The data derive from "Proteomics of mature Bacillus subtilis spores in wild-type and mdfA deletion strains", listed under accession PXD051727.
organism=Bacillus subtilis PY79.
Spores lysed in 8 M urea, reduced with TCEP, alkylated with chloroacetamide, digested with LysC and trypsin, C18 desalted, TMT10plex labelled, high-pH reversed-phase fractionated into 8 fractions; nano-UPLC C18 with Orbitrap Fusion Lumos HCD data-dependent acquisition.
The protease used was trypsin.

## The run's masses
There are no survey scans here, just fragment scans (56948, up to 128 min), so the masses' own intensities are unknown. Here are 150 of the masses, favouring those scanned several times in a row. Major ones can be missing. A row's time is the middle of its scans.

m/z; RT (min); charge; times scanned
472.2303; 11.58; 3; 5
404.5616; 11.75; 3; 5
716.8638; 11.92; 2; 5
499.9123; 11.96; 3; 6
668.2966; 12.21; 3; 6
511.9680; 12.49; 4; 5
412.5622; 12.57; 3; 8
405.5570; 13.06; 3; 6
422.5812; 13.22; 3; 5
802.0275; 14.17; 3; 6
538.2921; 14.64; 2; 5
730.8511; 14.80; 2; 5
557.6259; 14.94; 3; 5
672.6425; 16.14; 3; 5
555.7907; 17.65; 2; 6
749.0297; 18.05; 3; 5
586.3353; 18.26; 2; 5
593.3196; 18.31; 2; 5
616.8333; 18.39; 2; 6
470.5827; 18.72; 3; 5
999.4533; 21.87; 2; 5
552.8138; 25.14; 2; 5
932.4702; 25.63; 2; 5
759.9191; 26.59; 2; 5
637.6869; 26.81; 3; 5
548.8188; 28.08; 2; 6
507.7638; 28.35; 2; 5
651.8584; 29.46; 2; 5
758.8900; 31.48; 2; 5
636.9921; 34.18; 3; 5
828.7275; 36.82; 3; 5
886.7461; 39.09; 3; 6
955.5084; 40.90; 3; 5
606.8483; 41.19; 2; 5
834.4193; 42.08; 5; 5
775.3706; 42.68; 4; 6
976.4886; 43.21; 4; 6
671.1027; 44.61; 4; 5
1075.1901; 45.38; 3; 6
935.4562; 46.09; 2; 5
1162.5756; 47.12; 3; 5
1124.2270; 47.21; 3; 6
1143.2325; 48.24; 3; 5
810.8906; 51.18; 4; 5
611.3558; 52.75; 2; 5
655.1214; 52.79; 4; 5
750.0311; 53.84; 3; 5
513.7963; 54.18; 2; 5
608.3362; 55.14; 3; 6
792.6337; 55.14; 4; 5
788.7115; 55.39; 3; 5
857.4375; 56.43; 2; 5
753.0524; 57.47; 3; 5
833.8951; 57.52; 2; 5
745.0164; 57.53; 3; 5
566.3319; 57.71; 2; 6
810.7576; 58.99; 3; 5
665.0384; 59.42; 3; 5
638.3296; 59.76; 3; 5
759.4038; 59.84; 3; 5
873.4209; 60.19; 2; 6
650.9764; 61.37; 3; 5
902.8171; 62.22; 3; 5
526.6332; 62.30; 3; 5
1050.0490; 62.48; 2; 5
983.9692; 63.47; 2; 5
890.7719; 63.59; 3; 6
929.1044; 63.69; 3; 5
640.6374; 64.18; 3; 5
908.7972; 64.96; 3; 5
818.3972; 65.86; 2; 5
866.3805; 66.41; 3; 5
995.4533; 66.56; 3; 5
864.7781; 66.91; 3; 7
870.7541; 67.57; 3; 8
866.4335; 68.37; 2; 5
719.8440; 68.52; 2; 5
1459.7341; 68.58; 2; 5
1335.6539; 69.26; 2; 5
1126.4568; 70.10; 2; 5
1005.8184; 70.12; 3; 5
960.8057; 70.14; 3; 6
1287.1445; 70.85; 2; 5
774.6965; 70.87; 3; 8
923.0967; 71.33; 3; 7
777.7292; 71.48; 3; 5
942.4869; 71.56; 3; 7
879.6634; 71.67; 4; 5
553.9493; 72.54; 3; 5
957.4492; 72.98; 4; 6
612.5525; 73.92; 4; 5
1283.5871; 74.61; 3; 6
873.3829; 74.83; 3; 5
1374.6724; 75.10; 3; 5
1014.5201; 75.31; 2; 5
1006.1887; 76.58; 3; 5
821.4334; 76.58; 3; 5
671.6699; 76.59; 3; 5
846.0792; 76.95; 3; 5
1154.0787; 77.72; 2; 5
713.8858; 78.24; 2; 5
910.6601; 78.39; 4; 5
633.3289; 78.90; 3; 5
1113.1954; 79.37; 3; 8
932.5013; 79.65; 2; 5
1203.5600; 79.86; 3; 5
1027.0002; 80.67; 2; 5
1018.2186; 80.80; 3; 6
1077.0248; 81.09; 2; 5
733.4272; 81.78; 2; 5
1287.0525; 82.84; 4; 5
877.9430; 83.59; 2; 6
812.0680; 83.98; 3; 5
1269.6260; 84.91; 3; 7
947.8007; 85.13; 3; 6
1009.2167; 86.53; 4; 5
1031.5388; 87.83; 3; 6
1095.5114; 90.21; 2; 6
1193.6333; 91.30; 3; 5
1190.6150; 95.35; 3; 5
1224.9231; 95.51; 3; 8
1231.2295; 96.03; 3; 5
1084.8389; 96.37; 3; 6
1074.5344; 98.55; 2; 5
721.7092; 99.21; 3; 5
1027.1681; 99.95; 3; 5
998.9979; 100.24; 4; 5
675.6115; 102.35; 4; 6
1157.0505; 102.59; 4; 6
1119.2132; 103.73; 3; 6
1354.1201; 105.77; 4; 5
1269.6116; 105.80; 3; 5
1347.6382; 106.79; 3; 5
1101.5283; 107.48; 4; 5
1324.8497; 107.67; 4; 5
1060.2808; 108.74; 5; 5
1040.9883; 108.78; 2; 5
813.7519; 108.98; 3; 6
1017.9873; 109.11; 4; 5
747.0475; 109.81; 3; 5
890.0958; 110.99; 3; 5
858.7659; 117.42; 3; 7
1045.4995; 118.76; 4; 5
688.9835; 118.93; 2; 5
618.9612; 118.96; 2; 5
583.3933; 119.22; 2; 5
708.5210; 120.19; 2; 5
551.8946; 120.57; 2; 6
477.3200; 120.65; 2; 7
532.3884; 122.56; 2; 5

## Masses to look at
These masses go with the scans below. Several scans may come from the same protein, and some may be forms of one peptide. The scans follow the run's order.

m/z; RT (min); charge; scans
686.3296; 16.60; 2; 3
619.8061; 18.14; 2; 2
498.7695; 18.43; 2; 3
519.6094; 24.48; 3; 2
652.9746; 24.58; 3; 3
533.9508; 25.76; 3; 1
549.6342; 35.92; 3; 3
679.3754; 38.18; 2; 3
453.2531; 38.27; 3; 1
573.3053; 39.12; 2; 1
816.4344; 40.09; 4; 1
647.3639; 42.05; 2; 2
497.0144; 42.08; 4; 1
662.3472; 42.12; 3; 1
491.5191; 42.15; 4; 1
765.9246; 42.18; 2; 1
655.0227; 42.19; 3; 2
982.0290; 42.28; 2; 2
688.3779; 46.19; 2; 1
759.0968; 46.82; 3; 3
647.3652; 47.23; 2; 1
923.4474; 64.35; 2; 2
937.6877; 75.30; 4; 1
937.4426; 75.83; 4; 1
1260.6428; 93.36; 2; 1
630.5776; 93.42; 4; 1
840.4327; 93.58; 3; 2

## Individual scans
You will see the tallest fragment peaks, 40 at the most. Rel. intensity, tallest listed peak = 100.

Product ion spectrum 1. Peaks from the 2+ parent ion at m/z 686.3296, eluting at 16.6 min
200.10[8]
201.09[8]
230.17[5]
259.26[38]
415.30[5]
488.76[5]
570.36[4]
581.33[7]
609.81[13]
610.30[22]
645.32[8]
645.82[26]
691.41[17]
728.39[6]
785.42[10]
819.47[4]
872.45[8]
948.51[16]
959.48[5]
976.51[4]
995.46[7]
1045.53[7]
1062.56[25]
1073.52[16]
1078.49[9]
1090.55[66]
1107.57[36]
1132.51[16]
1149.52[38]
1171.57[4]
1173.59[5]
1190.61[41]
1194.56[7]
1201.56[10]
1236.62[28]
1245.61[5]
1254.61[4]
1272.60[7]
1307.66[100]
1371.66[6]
Candidates:
#1 (tmt)-M(ox)REFGSSNQA (60%)
#2 anything else (40%)
From: Probable fructose-bisphosphate aldolase (fbaA, P13243), if the peptide is right
Peak annotations:
y9	995.46
y2-H2O	200.10
y2-NH3	201.09
b3-NH3	645.32
b7-CH4SO	976.51
b8-CH4SO	1090.55
p	1371.66
whole tag	230.17

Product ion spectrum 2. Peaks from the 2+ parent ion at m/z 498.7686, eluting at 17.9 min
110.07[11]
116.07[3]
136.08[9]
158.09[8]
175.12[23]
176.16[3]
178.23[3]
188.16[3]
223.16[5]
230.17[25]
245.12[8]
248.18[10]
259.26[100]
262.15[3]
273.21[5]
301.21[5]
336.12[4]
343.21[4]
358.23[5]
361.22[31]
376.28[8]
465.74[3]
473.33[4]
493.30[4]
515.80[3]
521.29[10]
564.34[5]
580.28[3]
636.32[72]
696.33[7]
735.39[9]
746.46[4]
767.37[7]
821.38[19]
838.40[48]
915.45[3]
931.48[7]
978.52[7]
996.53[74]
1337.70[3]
Candidates:
#1 (tmt)-AGYDVSR (99%)
From: Arginine--tRNA ligase (argS, P46906)
Peak annotations:
y1	175.12
y2	262.15
y3	361.22
y6	696.33
b1	301.21
b2	358.23
b3	521.29
b4	636.32
b5	735.39
y1-NH3	158.09
y2-NH3	245.12
y3-H2O	343.21
a1	273.21
a3	493.30
p	996.53
internal GYD	336.12
immonium Y	136.08
whole tag	230.17

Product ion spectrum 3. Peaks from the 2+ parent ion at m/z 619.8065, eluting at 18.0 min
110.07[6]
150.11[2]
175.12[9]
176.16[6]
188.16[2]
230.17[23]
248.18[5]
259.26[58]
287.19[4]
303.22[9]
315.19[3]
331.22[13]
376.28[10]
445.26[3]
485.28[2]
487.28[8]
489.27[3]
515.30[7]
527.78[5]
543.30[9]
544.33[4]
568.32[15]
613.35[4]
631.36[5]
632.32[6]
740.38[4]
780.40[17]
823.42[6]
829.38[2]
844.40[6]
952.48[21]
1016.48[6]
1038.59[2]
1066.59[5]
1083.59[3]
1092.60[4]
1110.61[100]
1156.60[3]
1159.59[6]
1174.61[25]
Candidates:
#1 (tmt)-TPDM(ox)GGM(ox)IR (40%)
#2 anything else (60%)
From: ATP-dependent helicase/deoxyribonuclease subunit B (addB, P23477), if the peptide is right
Peak annotations:
y1	175.12
b1	331.22
b3	543.30
y5-CH4SO	485.28
y6-CH4SO	632.32
y8-CH4SO	844.40
b6-CH4SO	740.38
a1	303.22
a3	515.30
whole tag	230.17

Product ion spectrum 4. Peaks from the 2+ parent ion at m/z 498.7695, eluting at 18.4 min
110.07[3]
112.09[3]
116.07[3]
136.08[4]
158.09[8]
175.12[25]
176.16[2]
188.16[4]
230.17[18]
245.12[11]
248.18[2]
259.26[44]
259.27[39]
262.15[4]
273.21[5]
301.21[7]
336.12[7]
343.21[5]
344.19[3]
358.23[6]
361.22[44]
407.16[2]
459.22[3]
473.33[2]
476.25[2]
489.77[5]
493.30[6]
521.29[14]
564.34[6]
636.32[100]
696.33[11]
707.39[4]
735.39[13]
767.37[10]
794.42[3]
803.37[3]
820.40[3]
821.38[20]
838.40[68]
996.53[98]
The same precursor as scan 2. Recurring here: that scan's b2, b3, b4, b5, y1, y2, y3 and y6.
Candidates:
#1 (tmt)-AGYDVSR (99%)
From: Arginine--tRNA ligase (argS, P46906)
Peak annotations:
y1	175.12
y2	262.15
y3	361.22
y4	476.25
y6	696.33
b1	301.21
b2	358.23
b3	521.29
b4	636.32
b5	735.39
y1-NH3	158.09
y2-NH3	245.12
y3-H2O	343.21
y3-NH3	344.19
y4-NH3	459.22
a1	273.21
a3	493.30
a5	707.39
p-H2O++	489.77
p	996.53
internal GYD	336.12
immonium R-NH3	112.09
immonium Y	136.08
whole tag	230.17

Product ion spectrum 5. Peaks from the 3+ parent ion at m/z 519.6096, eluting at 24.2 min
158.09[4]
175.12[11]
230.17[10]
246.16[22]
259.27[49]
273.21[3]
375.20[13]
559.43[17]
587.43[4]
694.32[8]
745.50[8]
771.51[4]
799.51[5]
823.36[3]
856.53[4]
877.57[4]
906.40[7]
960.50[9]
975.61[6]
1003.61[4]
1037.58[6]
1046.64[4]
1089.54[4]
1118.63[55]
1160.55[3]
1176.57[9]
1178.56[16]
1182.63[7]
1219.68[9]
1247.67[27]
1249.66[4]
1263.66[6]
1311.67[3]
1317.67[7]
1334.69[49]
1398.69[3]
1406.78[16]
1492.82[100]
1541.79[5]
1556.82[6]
Candidates:
#1 (tmt)-K(tmt)M(ox)EGFDEAR (99%)
From: Ribosomal silencing factor RsfS (rsfS, P54457)
Peak annotations:
y1	175.12
y2	246.16
y3	375.20
y6	694.32
y7	823.36
b1	587.43
b6	1182.63
b7	1311.67
y1-NH3	158.09
y8-CH4SO	906.40
b3-CH4SO	799.51
b4-CH4SO	856.53
b5-CH4SO	1003.61
b6-CH4SO	1118.63
b7-CH4SO	1247.67
a1	559.43
p	1556.82
whole tag	230.17

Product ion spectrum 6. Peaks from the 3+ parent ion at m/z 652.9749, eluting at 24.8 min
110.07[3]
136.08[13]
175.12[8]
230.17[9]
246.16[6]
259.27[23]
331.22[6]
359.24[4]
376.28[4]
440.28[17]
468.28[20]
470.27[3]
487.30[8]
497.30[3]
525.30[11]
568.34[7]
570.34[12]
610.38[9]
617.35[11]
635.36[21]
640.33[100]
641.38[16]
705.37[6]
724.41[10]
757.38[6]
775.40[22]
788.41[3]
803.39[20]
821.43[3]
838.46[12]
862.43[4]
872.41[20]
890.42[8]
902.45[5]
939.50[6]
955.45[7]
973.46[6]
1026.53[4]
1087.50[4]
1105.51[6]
Candidates:
#1 (tmt)-THGDYSTNM(ox)AM(ox)QLAR (99%)
From: Arginine--tRNA ligase (argS, P46906)
Peak annotations:
y1	175.12
y2	246.16
y3	359.24
y4	487.30
y6	705.37
b1	331.22
b2	468.28
b3	525.30
b4	640.33
b5	803.39
b6	890.42
b8	1105.51
y4-NH3	470.27
y5-CH4SO	570.34
y6-CH4SO	641.38
y7-CH4SO	788.41
y8-CH4SO	902.45
b6-H2O	872.41
b7-H2O	973.46
b8-H2O	1087.50
a2	440.28
a3	497.30
a5	775.40
a6	862.43
immonium H	110.07
immonium Y	136.08
whole tag	230.17

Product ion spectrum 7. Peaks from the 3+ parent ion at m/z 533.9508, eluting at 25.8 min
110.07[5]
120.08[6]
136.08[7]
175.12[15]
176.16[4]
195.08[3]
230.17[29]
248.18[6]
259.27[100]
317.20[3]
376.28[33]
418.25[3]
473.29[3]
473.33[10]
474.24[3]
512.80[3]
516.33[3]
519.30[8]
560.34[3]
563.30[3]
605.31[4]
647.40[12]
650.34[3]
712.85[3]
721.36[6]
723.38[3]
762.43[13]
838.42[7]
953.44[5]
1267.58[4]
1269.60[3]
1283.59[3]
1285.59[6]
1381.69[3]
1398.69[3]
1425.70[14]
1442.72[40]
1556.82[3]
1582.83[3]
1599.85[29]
Candidates:
#1 (tmt)-STTFGDDK(tmt)DR (99%)
From: Arginine--tRNA ligase (argS, P46906)
Peak annotations:
y1	175.12
y3	647.40
y4	762.43
b1	317.20
b2	418.25
b3	519.30
b5	723.38
b6	838.42
b7	953.44
p	1599.85
immonium F	120.08
whole tag	230.17

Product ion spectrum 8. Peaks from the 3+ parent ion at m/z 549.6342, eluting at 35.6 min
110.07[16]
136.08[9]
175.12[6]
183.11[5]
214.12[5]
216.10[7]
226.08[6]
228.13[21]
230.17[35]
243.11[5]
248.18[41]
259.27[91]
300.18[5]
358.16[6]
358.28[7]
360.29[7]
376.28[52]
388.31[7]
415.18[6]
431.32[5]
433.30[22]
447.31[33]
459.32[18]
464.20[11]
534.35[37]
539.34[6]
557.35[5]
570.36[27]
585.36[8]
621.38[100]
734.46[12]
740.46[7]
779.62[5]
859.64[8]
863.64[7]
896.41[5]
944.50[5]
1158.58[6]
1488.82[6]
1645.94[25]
Candidates:
#1 INVNTENQISSAK(tmt) (99%)
From: Probable fructose-bisphosphate aldolase (fbaA, P13243)
Peak annotations:
y1	376.28
y2	447.31
y3	534.35
y4	621.38
y5	734.46
b2	228.13
b8-NH3	896.41
whole tag	230.17

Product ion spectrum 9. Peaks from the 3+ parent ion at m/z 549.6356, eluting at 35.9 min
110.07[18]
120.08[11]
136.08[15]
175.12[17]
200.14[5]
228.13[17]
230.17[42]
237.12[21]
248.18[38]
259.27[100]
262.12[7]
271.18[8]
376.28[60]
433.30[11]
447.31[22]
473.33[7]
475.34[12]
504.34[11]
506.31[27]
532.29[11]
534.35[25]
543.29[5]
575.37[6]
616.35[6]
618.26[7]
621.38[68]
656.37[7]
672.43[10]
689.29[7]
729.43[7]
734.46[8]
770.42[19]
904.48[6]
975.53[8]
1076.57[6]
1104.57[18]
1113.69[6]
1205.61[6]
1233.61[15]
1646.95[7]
Same precursor as scan 8 and at about the same time. Shared peaks include that scan's b2, y1, y2, y3, y4 and y5.
Candidates:
#1 INVNTENQISSAK(tmt) (99%)
From: Probable fructose-bisphosphate aldolase (fbaA, P13243)
Peak annotations:
y1	376.28
y2	447.31
y3	534.35
y4	621.38
y5	734.46
b2	228.13
a2	200.14
whole tag	230.17

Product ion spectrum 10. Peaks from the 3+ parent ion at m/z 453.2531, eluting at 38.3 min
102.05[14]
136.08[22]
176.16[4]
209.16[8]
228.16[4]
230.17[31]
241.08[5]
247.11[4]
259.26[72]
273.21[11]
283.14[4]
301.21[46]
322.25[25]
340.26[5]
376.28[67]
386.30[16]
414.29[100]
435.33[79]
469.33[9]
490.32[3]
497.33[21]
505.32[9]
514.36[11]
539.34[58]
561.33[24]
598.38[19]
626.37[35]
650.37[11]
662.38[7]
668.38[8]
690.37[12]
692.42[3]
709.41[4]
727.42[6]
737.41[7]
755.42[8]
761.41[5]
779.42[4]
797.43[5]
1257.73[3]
Candidates:
#1 (tmt)-ALM(ox)EEYK(tmt) (99%)
From: Probable fructose-bisphosphate aldolase (fbaA, P13243)
Peak annotations:
y1	376.28
y2	539.34
y3	668.38
y4	797.43
b1	301.21
b2	414.29
b3	561.33
b4	690.37
y3-H2O	650.37
y4-H2O	779.42
b3-CH4SO	497.33
b4-CH4SO	626.37
b5-CH4SO	755.42
a1	273.21
a2	386.30
a4	662.38
immonium E	102.05
immonium Y	136.08
whole tag	230.17

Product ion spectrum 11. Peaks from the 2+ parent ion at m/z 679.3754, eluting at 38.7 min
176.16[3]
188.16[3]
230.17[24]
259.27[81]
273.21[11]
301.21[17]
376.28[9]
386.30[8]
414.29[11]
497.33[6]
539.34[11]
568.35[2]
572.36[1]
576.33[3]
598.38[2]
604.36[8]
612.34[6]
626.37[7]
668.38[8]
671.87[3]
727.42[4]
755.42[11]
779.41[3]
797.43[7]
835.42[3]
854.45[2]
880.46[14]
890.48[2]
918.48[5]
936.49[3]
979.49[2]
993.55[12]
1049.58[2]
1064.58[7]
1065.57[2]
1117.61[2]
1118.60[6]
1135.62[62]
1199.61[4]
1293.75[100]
Same neutral mass as scan 10, in a different charge state and at about the same time. Shared peaks include that scan's b1, b2, y1, y2, y3 and y4.
Candidates:
#1 (tmt)-ALM(ox)EEYK(tmt) (99%)
From: Probable fructose-bisphosphate aldolase (fbaA, P13243)
Peak annotations:
y1	376.28
y2	539.34
y3	668.38
y4	797.43
b1	301.21
b2	414.29
y4-H2O	779.41
y5-CH4SO	880.46
y6-CH4SO	993.55
b3-CH4SO	497.33
b4-CH4SO	626.37
b5-CH4SO	755.42
b6-CH4SO	918.48
a1	273.21
a2	386.30
whole tag	230.17

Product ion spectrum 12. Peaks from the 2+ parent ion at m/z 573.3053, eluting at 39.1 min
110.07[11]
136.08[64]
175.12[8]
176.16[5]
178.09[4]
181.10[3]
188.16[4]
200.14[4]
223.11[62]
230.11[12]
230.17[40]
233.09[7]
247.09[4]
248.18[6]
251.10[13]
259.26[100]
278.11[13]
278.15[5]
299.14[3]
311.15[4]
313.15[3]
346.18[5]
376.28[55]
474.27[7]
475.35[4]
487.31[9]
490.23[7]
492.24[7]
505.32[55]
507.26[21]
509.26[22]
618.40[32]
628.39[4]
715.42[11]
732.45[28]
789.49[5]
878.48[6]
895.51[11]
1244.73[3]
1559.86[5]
Candidates:
#1 SYYNLEK(tmt) (99%)
From: Ribosomal silencing factor RsfS (rsfS, P54457)
Peak annotations:
y1	376.28
y2	505.32
y3	618.40
y4	732.45
y5	895.51
b2	251.10
y2-H2O	487.31
y4-NH3	715.42
y5-NH3	878.48
b2-H2O	233.09
a2	223.11
internal YN	278.11
immonium Y	136.08
whole tag	230.17

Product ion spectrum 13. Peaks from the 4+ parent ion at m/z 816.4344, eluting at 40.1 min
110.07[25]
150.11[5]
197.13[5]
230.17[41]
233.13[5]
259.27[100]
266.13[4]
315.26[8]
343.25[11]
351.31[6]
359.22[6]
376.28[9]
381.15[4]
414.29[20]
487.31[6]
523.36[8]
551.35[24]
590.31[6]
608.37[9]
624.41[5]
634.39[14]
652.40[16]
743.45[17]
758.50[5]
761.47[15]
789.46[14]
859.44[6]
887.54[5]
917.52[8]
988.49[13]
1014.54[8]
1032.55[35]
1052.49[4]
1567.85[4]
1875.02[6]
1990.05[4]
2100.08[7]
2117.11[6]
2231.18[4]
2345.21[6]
Candidates:
#1 (tmt)-IAHTHQDLQDEEK(tmt)EQDEK(tmt)PVVS (99%)
From: Uncharacterized protein YpjQ (ypjQ, P54173)
Peak annotations:
y5	758.50
y6	887.54
y12	1875.02
y13	1990.05
y15	2231.18
b1	343.25
b2	414.29
b3	551.35
b4	652.40
b5	789.46
b6	917.52
b7	1032.55
y14-H2O	2100.08
b4-H2O	634.39
b7-H2O	1014.54
a1	315.26
a3	523.36
a4	624.41
a5	761.47
internal PV	197.13
internal HQ	266.13
internal HQD	381.15
internal EK(tmt)	487.31
immonium H	110.07
whole tag	230.17

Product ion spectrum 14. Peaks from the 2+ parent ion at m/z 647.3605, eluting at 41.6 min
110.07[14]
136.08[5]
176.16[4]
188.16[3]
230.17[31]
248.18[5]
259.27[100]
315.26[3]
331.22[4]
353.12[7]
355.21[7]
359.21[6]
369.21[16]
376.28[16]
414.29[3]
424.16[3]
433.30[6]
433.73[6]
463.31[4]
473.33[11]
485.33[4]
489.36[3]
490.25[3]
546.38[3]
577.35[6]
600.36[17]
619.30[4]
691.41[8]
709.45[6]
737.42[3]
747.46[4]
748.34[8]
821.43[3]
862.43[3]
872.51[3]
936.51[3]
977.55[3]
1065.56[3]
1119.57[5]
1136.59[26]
Candidates:
#1 (tmt)-EMEEIGK(tmt) (90%)
From: Probable fructose-bisphosphate aldolase (fbaA, P13243)
Peak annotations:
y1	376.28
y2	433.30
y3	546.38
b1	359.21
b2	490.25
b3	619.30
b4	748.34
a1	331.22
whole tag	230.17

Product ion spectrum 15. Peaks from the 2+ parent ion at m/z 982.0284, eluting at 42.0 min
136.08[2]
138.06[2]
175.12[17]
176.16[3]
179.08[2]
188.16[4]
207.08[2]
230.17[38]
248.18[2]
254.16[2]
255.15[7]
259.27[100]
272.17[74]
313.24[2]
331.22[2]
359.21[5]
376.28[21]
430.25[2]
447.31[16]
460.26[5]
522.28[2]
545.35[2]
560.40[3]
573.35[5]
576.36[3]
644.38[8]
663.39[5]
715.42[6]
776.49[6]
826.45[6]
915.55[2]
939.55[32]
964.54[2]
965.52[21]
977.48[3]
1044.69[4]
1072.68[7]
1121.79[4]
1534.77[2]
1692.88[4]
Candidates:
#1 (tmt)-ETLAAK(tmt)PDEYDPR (99%)
From: Probable fructose-bisphosphate aldolase (fbaA, P13243)
Peak annotations:
y1	175.12
y2	272.17
b1	359.21
b2	460.26
b3	573.35
b4	644.38
b5	715.42
b6	1072.68
y2-H2O	254.16
y2-NH3	255.15
a1	331.22
a3	545.35
a6	1044.69
immonium Y	136.08
whole tag	230.17

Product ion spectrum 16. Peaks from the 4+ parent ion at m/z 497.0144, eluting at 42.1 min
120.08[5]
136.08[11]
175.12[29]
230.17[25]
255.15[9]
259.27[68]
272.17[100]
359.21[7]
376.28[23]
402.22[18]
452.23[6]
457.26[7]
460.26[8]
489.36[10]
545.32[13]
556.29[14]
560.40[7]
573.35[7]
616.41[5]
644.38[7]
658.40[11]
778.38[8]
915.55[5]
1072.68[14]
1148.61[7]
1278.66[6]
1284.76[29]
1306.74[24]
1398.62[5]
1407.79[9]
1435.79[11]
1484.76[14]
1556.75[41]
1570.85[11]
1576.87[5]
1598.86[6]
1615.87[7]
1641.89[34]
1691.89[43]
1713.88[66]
Compared with scan 15, this peptide measures about 21.99 Da heavier. Recurring here: that scan's b1, b2, b3, b4, b6, y1 and y2.
Candidates:
#1 (tmt)-ETLAAK(tmt)PDEYDPR plus a sodium ion in place of a proton (+21.982 Da), site not determined (90%)
From: Probable fructose-bisphosphate aldolase (fbaA, P13243)
Peak annotations:
y1	175.12
y2	272.17
b1	359.21
b2	460.26
b3	573.35
b4	644.38
b6	1072.68
b8	1284.76
b9	1435.79
b10	1598.86
b11	1713.88
y2-NH3	255.15
a9	1407.79
a10	1570.85
immonium Y	136.08
whole tag	230.17

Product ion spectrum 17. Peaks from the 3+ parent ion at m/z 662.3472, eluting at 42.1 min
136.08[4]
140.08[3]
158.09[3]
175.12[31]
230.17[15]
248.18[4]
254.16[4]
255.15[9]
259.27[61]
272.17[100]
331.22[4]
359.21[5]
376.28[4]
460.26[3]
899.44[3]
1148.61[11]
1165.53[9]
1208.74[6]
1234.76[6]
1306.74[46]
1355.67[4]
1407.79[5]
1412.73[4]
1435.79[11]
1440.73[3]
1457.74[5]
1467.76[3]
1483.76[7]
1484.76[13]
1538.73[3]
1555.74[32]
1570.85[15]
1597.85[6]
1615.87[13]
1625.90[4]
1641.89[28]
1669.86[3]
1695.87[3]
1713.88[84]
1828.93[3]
Same neutral mass as scan 16, in a different charge state and at about the same time. A modification may sit on another residue here, which would move the fragments between the two sites. Shared peaks include that scan's b1, b2, b9, b11, y1 and y2.
Candidates:
#1 (tmt)-ETLAAK(tmt)PDEYDPR + a sodium ion in place of a proton (+21.982 Da) (site open) (90%)
From: Probable fructose-bisphosphate aldolase (fbaA, P13243)
Peak annotations:
y1	175.12
y2	272.17
b1	359.21
b2	460.26
b8	1306.74
b9	1435.79
b11	1713.88
y1-NH3	158.09
y2-H2O	254.16
y2-NH3	255.15
b11-H2O	1695.87
a1	331.22
a9	1407.79
immonium Y	136.08
whole tag	230.17

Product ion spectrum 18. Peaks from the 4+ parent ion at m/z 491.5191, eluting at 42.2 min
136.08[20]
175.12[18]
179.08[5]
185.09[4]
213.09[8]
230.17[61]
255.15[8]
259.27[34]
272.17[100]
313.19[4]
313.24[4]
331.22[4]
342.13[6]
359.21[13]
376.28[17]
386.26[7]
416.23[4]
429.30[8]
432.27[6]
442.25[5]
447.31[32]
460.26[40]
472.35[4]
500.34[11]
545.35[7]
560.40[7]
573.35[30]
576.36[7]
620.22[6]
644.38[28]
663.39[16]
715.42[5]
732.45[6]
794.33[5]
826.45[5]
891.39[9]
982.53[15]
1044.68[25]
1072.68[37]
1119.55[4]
The same neutral mass as scan 15, at another charge and at about the same time. Shared peaks include scan 15's b1, b2, b3, b4, b5, b6, y1 and y2.
Candidates:
#1 (tmt)-ETLAAK(tmt)PDEYDPR (99%)
From: Probable fructose-bisphosphate aldolase (fbaA, P13243)
Peak annotations:
y1	175.12
y2	272.17
y6	794.33
y7	891.39
b1	359.21
b2	460.26
b3	573.35
b4	644.38
b5	715.42
b6	1072.68
y2-NH3	255.15
b2-H2O	442.25
a1	331.22
a2	432.27
a3	545.35
a6	1044.68
internal PD-CO	185.09
internal PD	213.09
internal PDE	342.13
internal AK(tmt)	429.30
internal AAK(tmt)	500.34
internal PDEYD	620.22
immonium Y	136.08
whole tag	230.17

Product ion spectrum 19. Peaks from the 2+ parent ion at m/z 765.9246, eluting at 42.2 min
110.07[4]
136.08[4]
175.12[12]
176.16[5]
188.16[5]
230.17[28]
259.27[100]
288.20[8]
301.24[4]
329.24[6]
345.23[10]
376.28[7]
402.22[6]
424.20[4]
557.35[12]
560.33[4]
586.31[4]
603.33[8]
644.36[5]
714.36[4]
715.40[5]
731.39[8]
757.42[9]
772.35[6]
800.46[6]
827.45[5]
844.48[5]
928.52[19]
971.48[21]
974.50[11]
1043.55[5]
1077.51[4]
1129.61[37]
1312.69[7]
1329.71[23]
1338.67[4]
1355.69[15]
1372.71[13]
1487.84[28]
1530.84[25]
Candidates:
#1 (tmt)-VIDPENEEK(tmt) (90%)
From: Arginine--tRNA ligase (argS, P46906)
Peak annotations:
y1	376.28
y6	974.50
b1	329.24
b3	557.35
y4-NH3	731.39
a1	301.24
p-NH3++	757.42
p	1530.84
whole tag	230.17

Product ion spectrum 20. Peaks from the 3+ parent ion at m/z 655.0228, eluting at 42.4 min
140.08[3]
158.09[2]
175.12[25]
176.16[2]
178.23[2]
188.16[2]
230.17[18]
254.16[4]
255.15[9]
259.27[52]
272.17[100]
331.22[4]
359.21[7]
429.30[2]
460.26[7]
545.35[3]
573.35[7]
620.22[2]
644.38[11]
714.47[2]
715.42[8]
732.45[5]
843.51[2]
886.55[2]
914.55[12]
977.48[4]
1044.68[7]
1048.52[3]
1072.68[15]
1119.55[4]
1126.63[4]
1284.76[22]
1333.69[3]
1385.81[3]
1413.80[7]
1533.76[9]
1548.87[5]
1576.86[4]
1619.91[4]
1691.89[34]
The same neutral mass as scan 18, in a different charge state and at about the same time. The peaks in common include that scan's b1, b2, b3, b4, b5, b6, y1 and y2.
Candidates:
#1 (tmt)-ETLAAK(tmt)PDEYDPR (99%)
From: Probable fructose-bisphosphate aldolase (fbaA, P13243)
Peak annotations:
y1	175.12
y2	272.17
b1	359.21
b2	460.26
b3	573.35
b4	644.38
b5	715.42
b6	1072.68
b8	1284.76
b9	1413.80
b10	1576.86
b11	1691.89
y1-NH3	158.09
y2-H2O	254.16
y2-NH3	255.15
a1	331.22
a3	545.35
a6	1044.68
a9	1385.81
a10	1548.87
internal AK(tmt)	429.30
internal PDEYD	620.22
whole tag	230.17

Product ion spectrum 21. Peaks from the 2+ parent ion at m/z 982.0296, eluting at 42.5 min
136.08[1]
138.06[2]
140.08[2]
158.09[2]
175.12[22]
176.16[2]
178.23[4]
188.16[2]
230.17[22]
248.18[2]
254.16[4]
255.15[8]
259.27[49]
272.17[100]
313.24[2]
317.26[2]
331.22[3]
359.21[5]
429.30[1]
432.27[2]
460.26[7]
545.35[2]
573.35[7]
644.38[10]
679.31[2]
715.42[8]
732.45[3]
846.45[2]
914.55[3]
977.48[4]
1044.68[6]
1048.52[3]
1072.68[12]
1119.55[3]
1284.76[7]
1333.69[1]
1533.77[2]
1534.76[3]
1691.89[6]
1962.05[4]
Same neutral mass as scan 20, at another charge and at about the same time. The peaks in common include that scan's b3, b4, b5, b6, b8, b11, y1 and y2.
Candidates:
#1 (tmt)-ETLAAK(tmt)PDEYDPR (99%)
From: Probable fructose-bisphosphate aldolase (fbaA, P13243)
Peak annotations:
y1	175.12
y2	272.17
y5	679.31
b1	359.21
b2	460.26
b3	573.35
b4	644.38
b5	715.42
b6	1072.68
b8	1284.76
b11	1691.89
b11++	846.45
y1-NH3	158.09
y2-H2O	254.16
y2-NH3	255.15
a1	331.22
a2	432.27
a3	545.35
a6	1044.68
internal AK(tmt)	429.30
immonium Y	136.08
whole tag	230.17

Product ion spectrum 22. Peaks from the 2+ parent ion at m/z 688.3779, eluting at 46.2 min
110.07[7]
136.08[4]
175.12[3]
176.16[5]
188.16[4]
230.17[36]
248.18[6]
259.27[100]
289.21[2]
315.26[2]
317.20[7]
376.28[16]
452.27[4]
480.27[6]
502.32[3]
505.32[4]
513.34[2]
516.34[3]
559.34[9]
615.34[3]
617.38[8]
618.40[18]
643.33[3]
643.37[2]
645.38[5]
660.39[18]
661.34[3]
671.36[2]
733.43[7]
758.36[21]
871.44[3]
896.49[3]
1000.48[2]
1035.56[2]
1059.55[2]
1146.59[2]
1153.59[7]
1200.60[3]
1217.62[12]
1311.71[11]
Compared with scan 12, the neutral mass is about 230.15 Da heavier. The peaks in common include that scan's y1, y2 and y3.
Candidates:
#1 (tmt)-SYYN(deam)LEK(tmt) (99%)
From: Ribosomal silencing factor RsfS (rsfS, P54457)
Peak annotations:
y1	376.28
y2	505.32
y3	618.40
y4	733.43
y5	896.49
y6	1059.55
b1	317.20
b2	480.27
b3	643.33
b4	758.36
b5	871.44
b6	1000.48
a1	289.21
a2	452.27
a3	615.34
immonium Y	136.08
whole tag	230.17

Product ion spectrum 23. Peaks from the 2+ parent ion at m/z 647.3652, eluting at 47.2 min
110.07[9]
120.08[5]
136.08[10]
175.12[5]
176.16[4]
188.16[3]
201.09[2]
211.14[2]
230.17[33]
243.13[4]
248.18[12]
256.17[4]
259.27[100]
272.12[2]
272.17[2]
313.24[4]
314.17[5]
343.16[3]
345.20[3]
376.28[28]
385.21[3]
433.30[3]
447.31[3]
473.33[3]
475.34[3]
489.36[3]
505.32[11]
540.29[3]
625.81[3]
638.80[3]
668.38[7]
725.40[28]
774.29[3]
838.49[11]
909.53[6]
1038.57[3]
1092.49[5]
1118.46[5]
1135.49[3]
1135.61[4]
Candidates:
#1 AAIEALGYEK(tmt) (99%)
From: Arginine--tRNA ligase (argS, P46906)
Peak annotations:
y1	376.28
y2	505.32
y3	668.38
y4	725.40
y5	838.49
y6	909.53
y7	1038.57
b3	256.17
b4	385.21
internal AIE	314.17
immonium Y	136.08
whole tag	230.17

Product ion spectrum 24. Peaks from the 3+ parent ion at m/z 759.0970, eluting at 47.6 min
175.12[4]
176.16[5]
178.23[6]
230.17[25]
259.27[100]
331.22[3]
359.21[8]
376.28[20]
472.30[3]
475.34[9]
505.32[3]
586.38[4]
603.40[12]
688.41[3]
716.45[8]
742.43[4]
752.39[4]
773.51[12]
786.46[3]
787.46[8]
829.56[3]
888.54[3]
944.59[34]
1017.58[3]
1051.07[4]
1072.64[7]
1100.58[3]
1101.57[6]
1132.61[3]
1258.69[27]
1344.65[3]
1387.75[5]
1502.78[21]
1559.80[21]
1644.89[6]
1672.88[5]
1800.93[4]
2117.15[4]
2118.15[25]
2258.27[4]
Candidates:
#1 (tmt)-EIK(tmt)DQADEN(deam)GIQVK(tmt) (99%)
From: Ribosomal silencing factor RsfS (rsfS, P54457)
Peak annotations:
y1	376.28
y2	475.34
y3	603.40
y5	773.51
y6	888.54
y7	1017.58
y8	1132.61
b1	359.21
b2	472.30
b3	829.56
b4	944.59
b5	1072.64
b8	1387.75
b9	1502.78
b10	1559.80
b11	1672.88
b12	1800.93
y3-NH3	586.38
a1	331.22
a11	1644.89
whole tag	230.17

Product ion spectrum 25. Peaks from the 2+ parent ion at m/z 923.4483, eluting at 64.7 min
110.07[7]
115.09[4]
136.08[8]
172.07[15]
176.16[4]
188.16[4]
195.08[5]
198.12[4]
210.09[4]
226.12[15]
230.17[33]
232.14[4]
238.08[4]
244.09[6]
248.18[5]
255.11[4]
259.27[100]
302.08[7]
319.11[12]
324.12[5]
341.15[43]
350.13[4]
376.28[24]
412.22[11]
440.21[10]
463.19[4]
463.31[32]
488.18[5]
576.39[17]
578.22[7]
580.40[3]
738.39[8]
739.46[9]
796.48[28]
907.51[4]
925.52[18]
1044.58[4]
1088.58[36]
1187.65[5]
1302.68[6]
Candidates: not identified

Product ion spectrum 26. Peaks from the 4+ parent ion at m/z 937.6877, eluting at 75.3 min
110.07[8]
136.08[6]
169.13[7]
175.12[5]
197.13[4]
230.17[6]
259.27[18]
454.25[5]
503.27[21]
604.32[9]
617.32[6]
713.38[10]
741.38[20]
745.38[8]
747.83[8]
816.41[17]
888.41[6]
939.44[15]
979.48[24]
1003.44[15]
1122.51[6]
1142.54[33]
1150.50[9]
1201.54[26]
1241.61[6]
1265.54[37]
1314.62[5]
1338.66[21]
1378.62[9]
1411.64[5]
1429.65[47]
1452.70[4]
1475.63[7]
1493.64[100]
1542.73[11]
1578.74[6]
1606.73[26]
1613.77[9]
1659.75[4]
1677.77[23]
Candidates:
#1 (tmt)-SADTHM(ox)DFDLDLAVSTSNENPVYYAQYAHAR with an M+1 precursor (95%)
From: Arginine--tRNA ligase (argS, P46906)
Peak annotations:
y1	175.12
y4	454.25
y5	617.32
y6	745.38
y7	816.41
y8	979.48
y9	1142.54
y10	1241.61
y11	1338.66
y12	1452.70
b3	503.27
b4	604.32
b5	741.38
b6	888.41
b7	1003.44
b8	1150.50
b9	1265.54
b10	1378.62
b11	1493.64
b12	1606.73
b13	1677.77
b7-CH4SO	939.44
b9-CH4SO	1201.54
b10-CH4SO	1314.62
b11-CH4SO	1429.65
b11-H2O	1475.63
b12-CH4SO	1542.73
b13-CH4SO	1613.77
b13-H2O	1659.75
a5	713.38
a8	1122.51
a12	1578.74
internal PV-CO	169.13
internal PV	197.13
immonium H	110.07
immonium Y	136.08
whole tag	230.17

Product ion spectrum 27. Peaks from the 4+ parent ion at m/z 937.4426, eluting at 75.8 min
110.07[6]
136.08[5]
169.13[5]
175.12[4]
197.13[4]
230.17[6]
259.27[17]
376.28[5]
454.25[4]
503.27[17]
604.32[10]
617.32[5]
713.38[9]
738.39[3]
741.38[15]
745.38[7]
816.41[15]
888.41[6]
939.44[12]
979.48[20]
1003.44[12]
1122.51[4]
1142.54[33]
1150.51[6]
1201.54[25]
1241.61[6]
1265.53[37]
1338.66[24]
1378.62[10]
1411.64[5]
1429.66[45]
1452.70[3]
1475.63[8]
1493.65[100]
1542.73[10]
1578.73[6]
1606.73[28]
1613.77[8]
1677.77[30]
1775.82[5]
Candidates:
#1 (tmt)-SADTHM(ox)DFDLDLAVSTSNENPVYYAQYAHAR (90%)
From: Arginine--tRNA ligase (argS, P46906)
Peak annotations:
y1	175.12
y4	454.25
y5	617.32
y6	745.38
y7	816.41
y8	979.48
y9	1142.54
y10	1241.61
y11	1338.66
y12	1452.70
b3	503.27
b4	604.32
b5	741.38
b6	888.41
b7	1003.44
b8	1150.51
b9	1265.53
b10	1378.62
b11	1493.65
b12	1606.73
b13	1677.77
b7-CH4SO	939.44
b9-CH4SO	1201.54
b11-H2O	1475.63
b12-CH4SO	1542.73
b13-CH4SO	1613.77
a5	713.38
a8	1122.51
a12	1578.73
internal PV-CO	169.13
internal PV	197.13
immonium H	110.07
immonium Y	136.08
whole tag	230.17

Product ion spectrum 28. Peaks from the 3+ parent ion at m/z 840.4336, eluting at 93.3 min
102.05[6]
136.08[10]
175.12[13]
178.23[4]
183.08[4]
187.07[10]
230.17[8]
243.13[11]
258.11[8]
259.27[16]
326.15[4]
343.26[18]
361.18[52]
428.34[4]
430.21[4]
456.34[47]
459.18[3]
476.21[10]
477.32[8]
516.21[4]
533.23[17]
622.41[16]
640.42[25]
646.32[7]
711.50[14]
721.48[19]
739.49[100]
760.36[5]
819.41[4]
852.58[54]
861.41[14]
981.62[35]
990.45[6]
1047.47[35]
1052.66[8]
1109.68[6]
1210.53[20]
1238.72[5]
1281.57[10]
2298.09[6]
Candidates:
#1 (tmt)-LIPSVLEAGEAYGETNIGN(deam)GER (99%)
From: Arginine--tRNA ligase (argS, P46906)
Peak annotations:
y1	175.12
y3	361.18
y4	476.21
y5	533.23
y6	646.32
y7	760.36
y8	861.41
y9	990.45
y10	1047.47
y11	1210.53
y12	1281.57
b1	343.26
b2	456.34
b4	640.42
b5	739.49
b6	852.58
b7	981.62
b8	1052.66
b9	1109.68
b10	1238.72
y4-NH3	459.18
y5-NH3	516.21
b4-H2O	622.41
b5-H2O	721.48
a2	428.34
a5	711.50
internal GE	187.07
internal LE	243.13
internal EAG	258.11
immonium E	102.05
immonium Y	136.08
whole tag	230.17

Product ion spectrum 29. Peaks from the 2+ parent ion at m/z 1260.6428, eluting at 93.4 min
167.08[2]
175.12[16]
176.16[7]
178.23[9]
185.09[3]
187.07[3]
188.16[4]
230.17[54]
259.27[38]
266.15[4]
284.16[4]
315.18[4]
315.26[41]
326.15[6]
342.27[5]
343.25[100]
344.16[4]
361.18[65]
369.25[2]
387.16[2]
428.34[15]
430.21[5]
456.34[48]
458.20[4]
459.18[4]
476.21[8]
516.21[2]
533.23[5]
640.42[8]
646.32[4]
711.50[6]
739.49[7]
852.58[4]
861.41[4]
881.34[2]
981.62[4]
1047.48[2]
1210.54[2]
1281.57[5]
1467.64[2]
Candidates:
#1 (tmt)-LIPSVLEAGEAYGETNIGN(deam)GER with an M+1 precursor (90%)
From: Arginine--tRNA ligase (argS, P46906)
Peak annotations:
y1	175.12
y3	361.18
y4	476.21
y5	533.23
y6	646.32
y8	861.41
y10	1047.48
y11	1210.54
y12	1281.57
y14	1467.64
b1	343.25
b2	456.34
b4	640.42
b5	739.49
b6	852.58
b7	981.62
y3-NH3	344.16
y4-H2O	458.20
y4-NH3	459.18
y5-NH3	516.21
a1	315.26
a2	428.34
a5	711.50
internal PS-H2O	167.08
internal PS	185.09
internal GE	187.07
internal PSV-H2O	266.15
internal PSV	284.16
whole tag	230.17

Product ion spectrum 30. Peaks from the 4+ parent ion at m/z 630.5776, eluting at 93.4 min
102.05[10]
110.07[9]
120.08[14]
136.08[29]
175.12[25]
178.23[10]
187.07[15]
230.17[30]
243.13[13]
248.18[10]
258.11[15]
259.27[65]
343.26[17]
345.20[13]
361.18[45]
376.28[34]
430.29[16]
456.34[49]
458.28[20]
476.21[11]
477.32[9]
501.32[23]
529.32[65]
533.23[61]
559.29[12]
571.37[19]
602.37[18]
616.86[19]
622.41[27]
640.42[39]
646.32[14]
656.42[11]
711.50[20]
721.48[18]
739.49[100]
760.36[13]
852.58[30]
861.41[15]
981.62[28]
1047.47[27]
The same neutral mass as scan 28, in a different charge state and at about the same time. Shared peaks include that scan's y1, y3, y4, y5, y6, y7, y8 and y10.
Candidates:
#1 (tmt)-LIPSVLEAGEAYGETNIGN(deam)GER (99%)
From: Arginine--tRNA ligase (argS, P46906)
Peak annotations:
y1	175.12
y3	361.18
y4	476.21
y5	533.23
y6	646.32
y7	760.36
y8	861.41
y10	1047.47
b1	343.26
b2	456.34
b4	640.42
b5	739.49
b6	852.58
b7	981.62
b4-H2O	622.41
b5-H2O	721.48
a5	711.50
internal GE	187.07
internal LE	243.13
internal EAG	258.11
immonium E	102.05
immonium Y	136.08
whole tag	230.17

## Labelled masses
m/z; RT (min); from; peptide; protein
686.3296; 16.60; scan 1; (tmt)-M(ox)REFGSSNQA (uncertain); fbaA, if the peptide is right
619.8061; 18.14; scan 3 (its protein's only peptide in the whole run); (tmt)-TPDM(ox)GGM(ox)IR (only a guess); addB, if the peptide is right (rests on one peptide)
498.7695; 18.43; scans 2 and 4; (tmt)-AGYDVSR; argS
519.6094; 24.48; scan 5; (tmt)-K(tmt)M(ox)EGFDEAR; rsfS
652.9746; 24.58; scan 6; (tmt)-THGDYSTNM(ox)AM(ox)QLAR; argS
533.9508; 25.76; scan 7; (tmt)-STTFGDDK(tmt)DR; argS
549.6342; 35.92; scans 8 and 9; INVNTENQISSAK(tmt); fbaA
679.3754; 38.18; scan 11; (tmt)-ALM(ox)EEYK(tmt); fbaA
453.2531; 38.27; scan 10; (tmt)-ALM(ox)EEYK(tmt); fbaA
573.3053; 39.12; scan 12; SYYNLEK(tmt); rsfS
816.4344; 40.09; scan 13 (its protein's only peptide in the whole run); (tmt)-IAHTHQDLQDEEK(tmt)EQDEK(tmt)PVVS; ypjQ (rests on one peptide)
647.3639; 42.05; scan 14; (tmt)-EMEEIGK(tmt); fbaA
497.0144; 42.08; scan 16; (tmt)-ETLAAK(tmt)PDEYDPR plus a sodium ion in place of a proton (+21.982 Da), site not determined; fbaA
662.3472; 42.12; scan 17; (tmt)-ETLAAK(tmt)PDEYDPR and a sodium ion in place of a proton (+21.982 Da), position not fixed by the fragments; fbaA
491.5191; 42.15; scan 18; (tmt)-ETLAAK(tmt)PDEYDPR; fbaA
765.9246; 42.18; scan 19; (tmt)-VIDPENEEK(tmt); argS
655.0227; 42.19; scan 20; (tmt)-ETLAAK(tmt)PDEYDPR; fbaA
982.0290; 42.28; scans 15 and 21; (tmt)-ETLAAK(tmt)PDEYDPR; fbaA
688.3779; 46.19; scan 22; (tmt)-SYYN(deam)LEK(tmt); rsfS
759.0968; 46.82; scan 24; (tmt)-EIK(tmt)DQADEN(deam)GIQVK(tmt); rsfS
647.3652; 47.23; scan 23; AAIEALGYEK(tmt); argS
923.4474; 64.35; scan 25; unlabelled; -
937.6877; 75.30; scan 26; (tmt)-SADTHM(ox)DFDLDLAVSTSNENPVYYAQYAHAR with an M+1 precursor; argS
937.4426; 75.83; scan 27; (tmt)-SADTHM(ox)DFDLDLAVSTSNENPVYYAQYAHAR; argS
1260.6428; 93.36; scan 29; (tmt)-LIPSVLEAGEAYGETNIGN(deam)GER with an M+1 precursor; argS
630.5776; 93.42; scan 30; (tmt)-LIPSVLEAGEAYGETNIGN(deam)GER; argS
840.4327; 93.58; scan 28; (tmt)-LIPSVLEAGEAYGETNIGN(deam)GER; argS

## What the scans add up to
- Scans 2, 4, 6, 7, 19, 23, 26, 27, 28, 29 and 30: 7 peptides of Arginine--tRNA ligase (argS, P46906). These scans cover residues 42-56, 103-124, 159-165, 296-305, 352-361, 413-443 and 518-526 of its 556 residues.
- Scans 5, 12, 22 and 24: 3 peptides of Ribosomal silencing factor RsfS (rsfS, P54457). These scans cover residues 54-76 and 96-102 of its 118 residues.
- Scans 8, 9, 10, 11, 14, 15, 16, 17, 18, 20 and 21: 4 peptides of Probable fructose-bisphosphate aldolase (fbaA, P13243). These scans cover residues 69-75, 194-200, 230-242 and 246-258 of its 285 residues. Scan 1 may belong here too.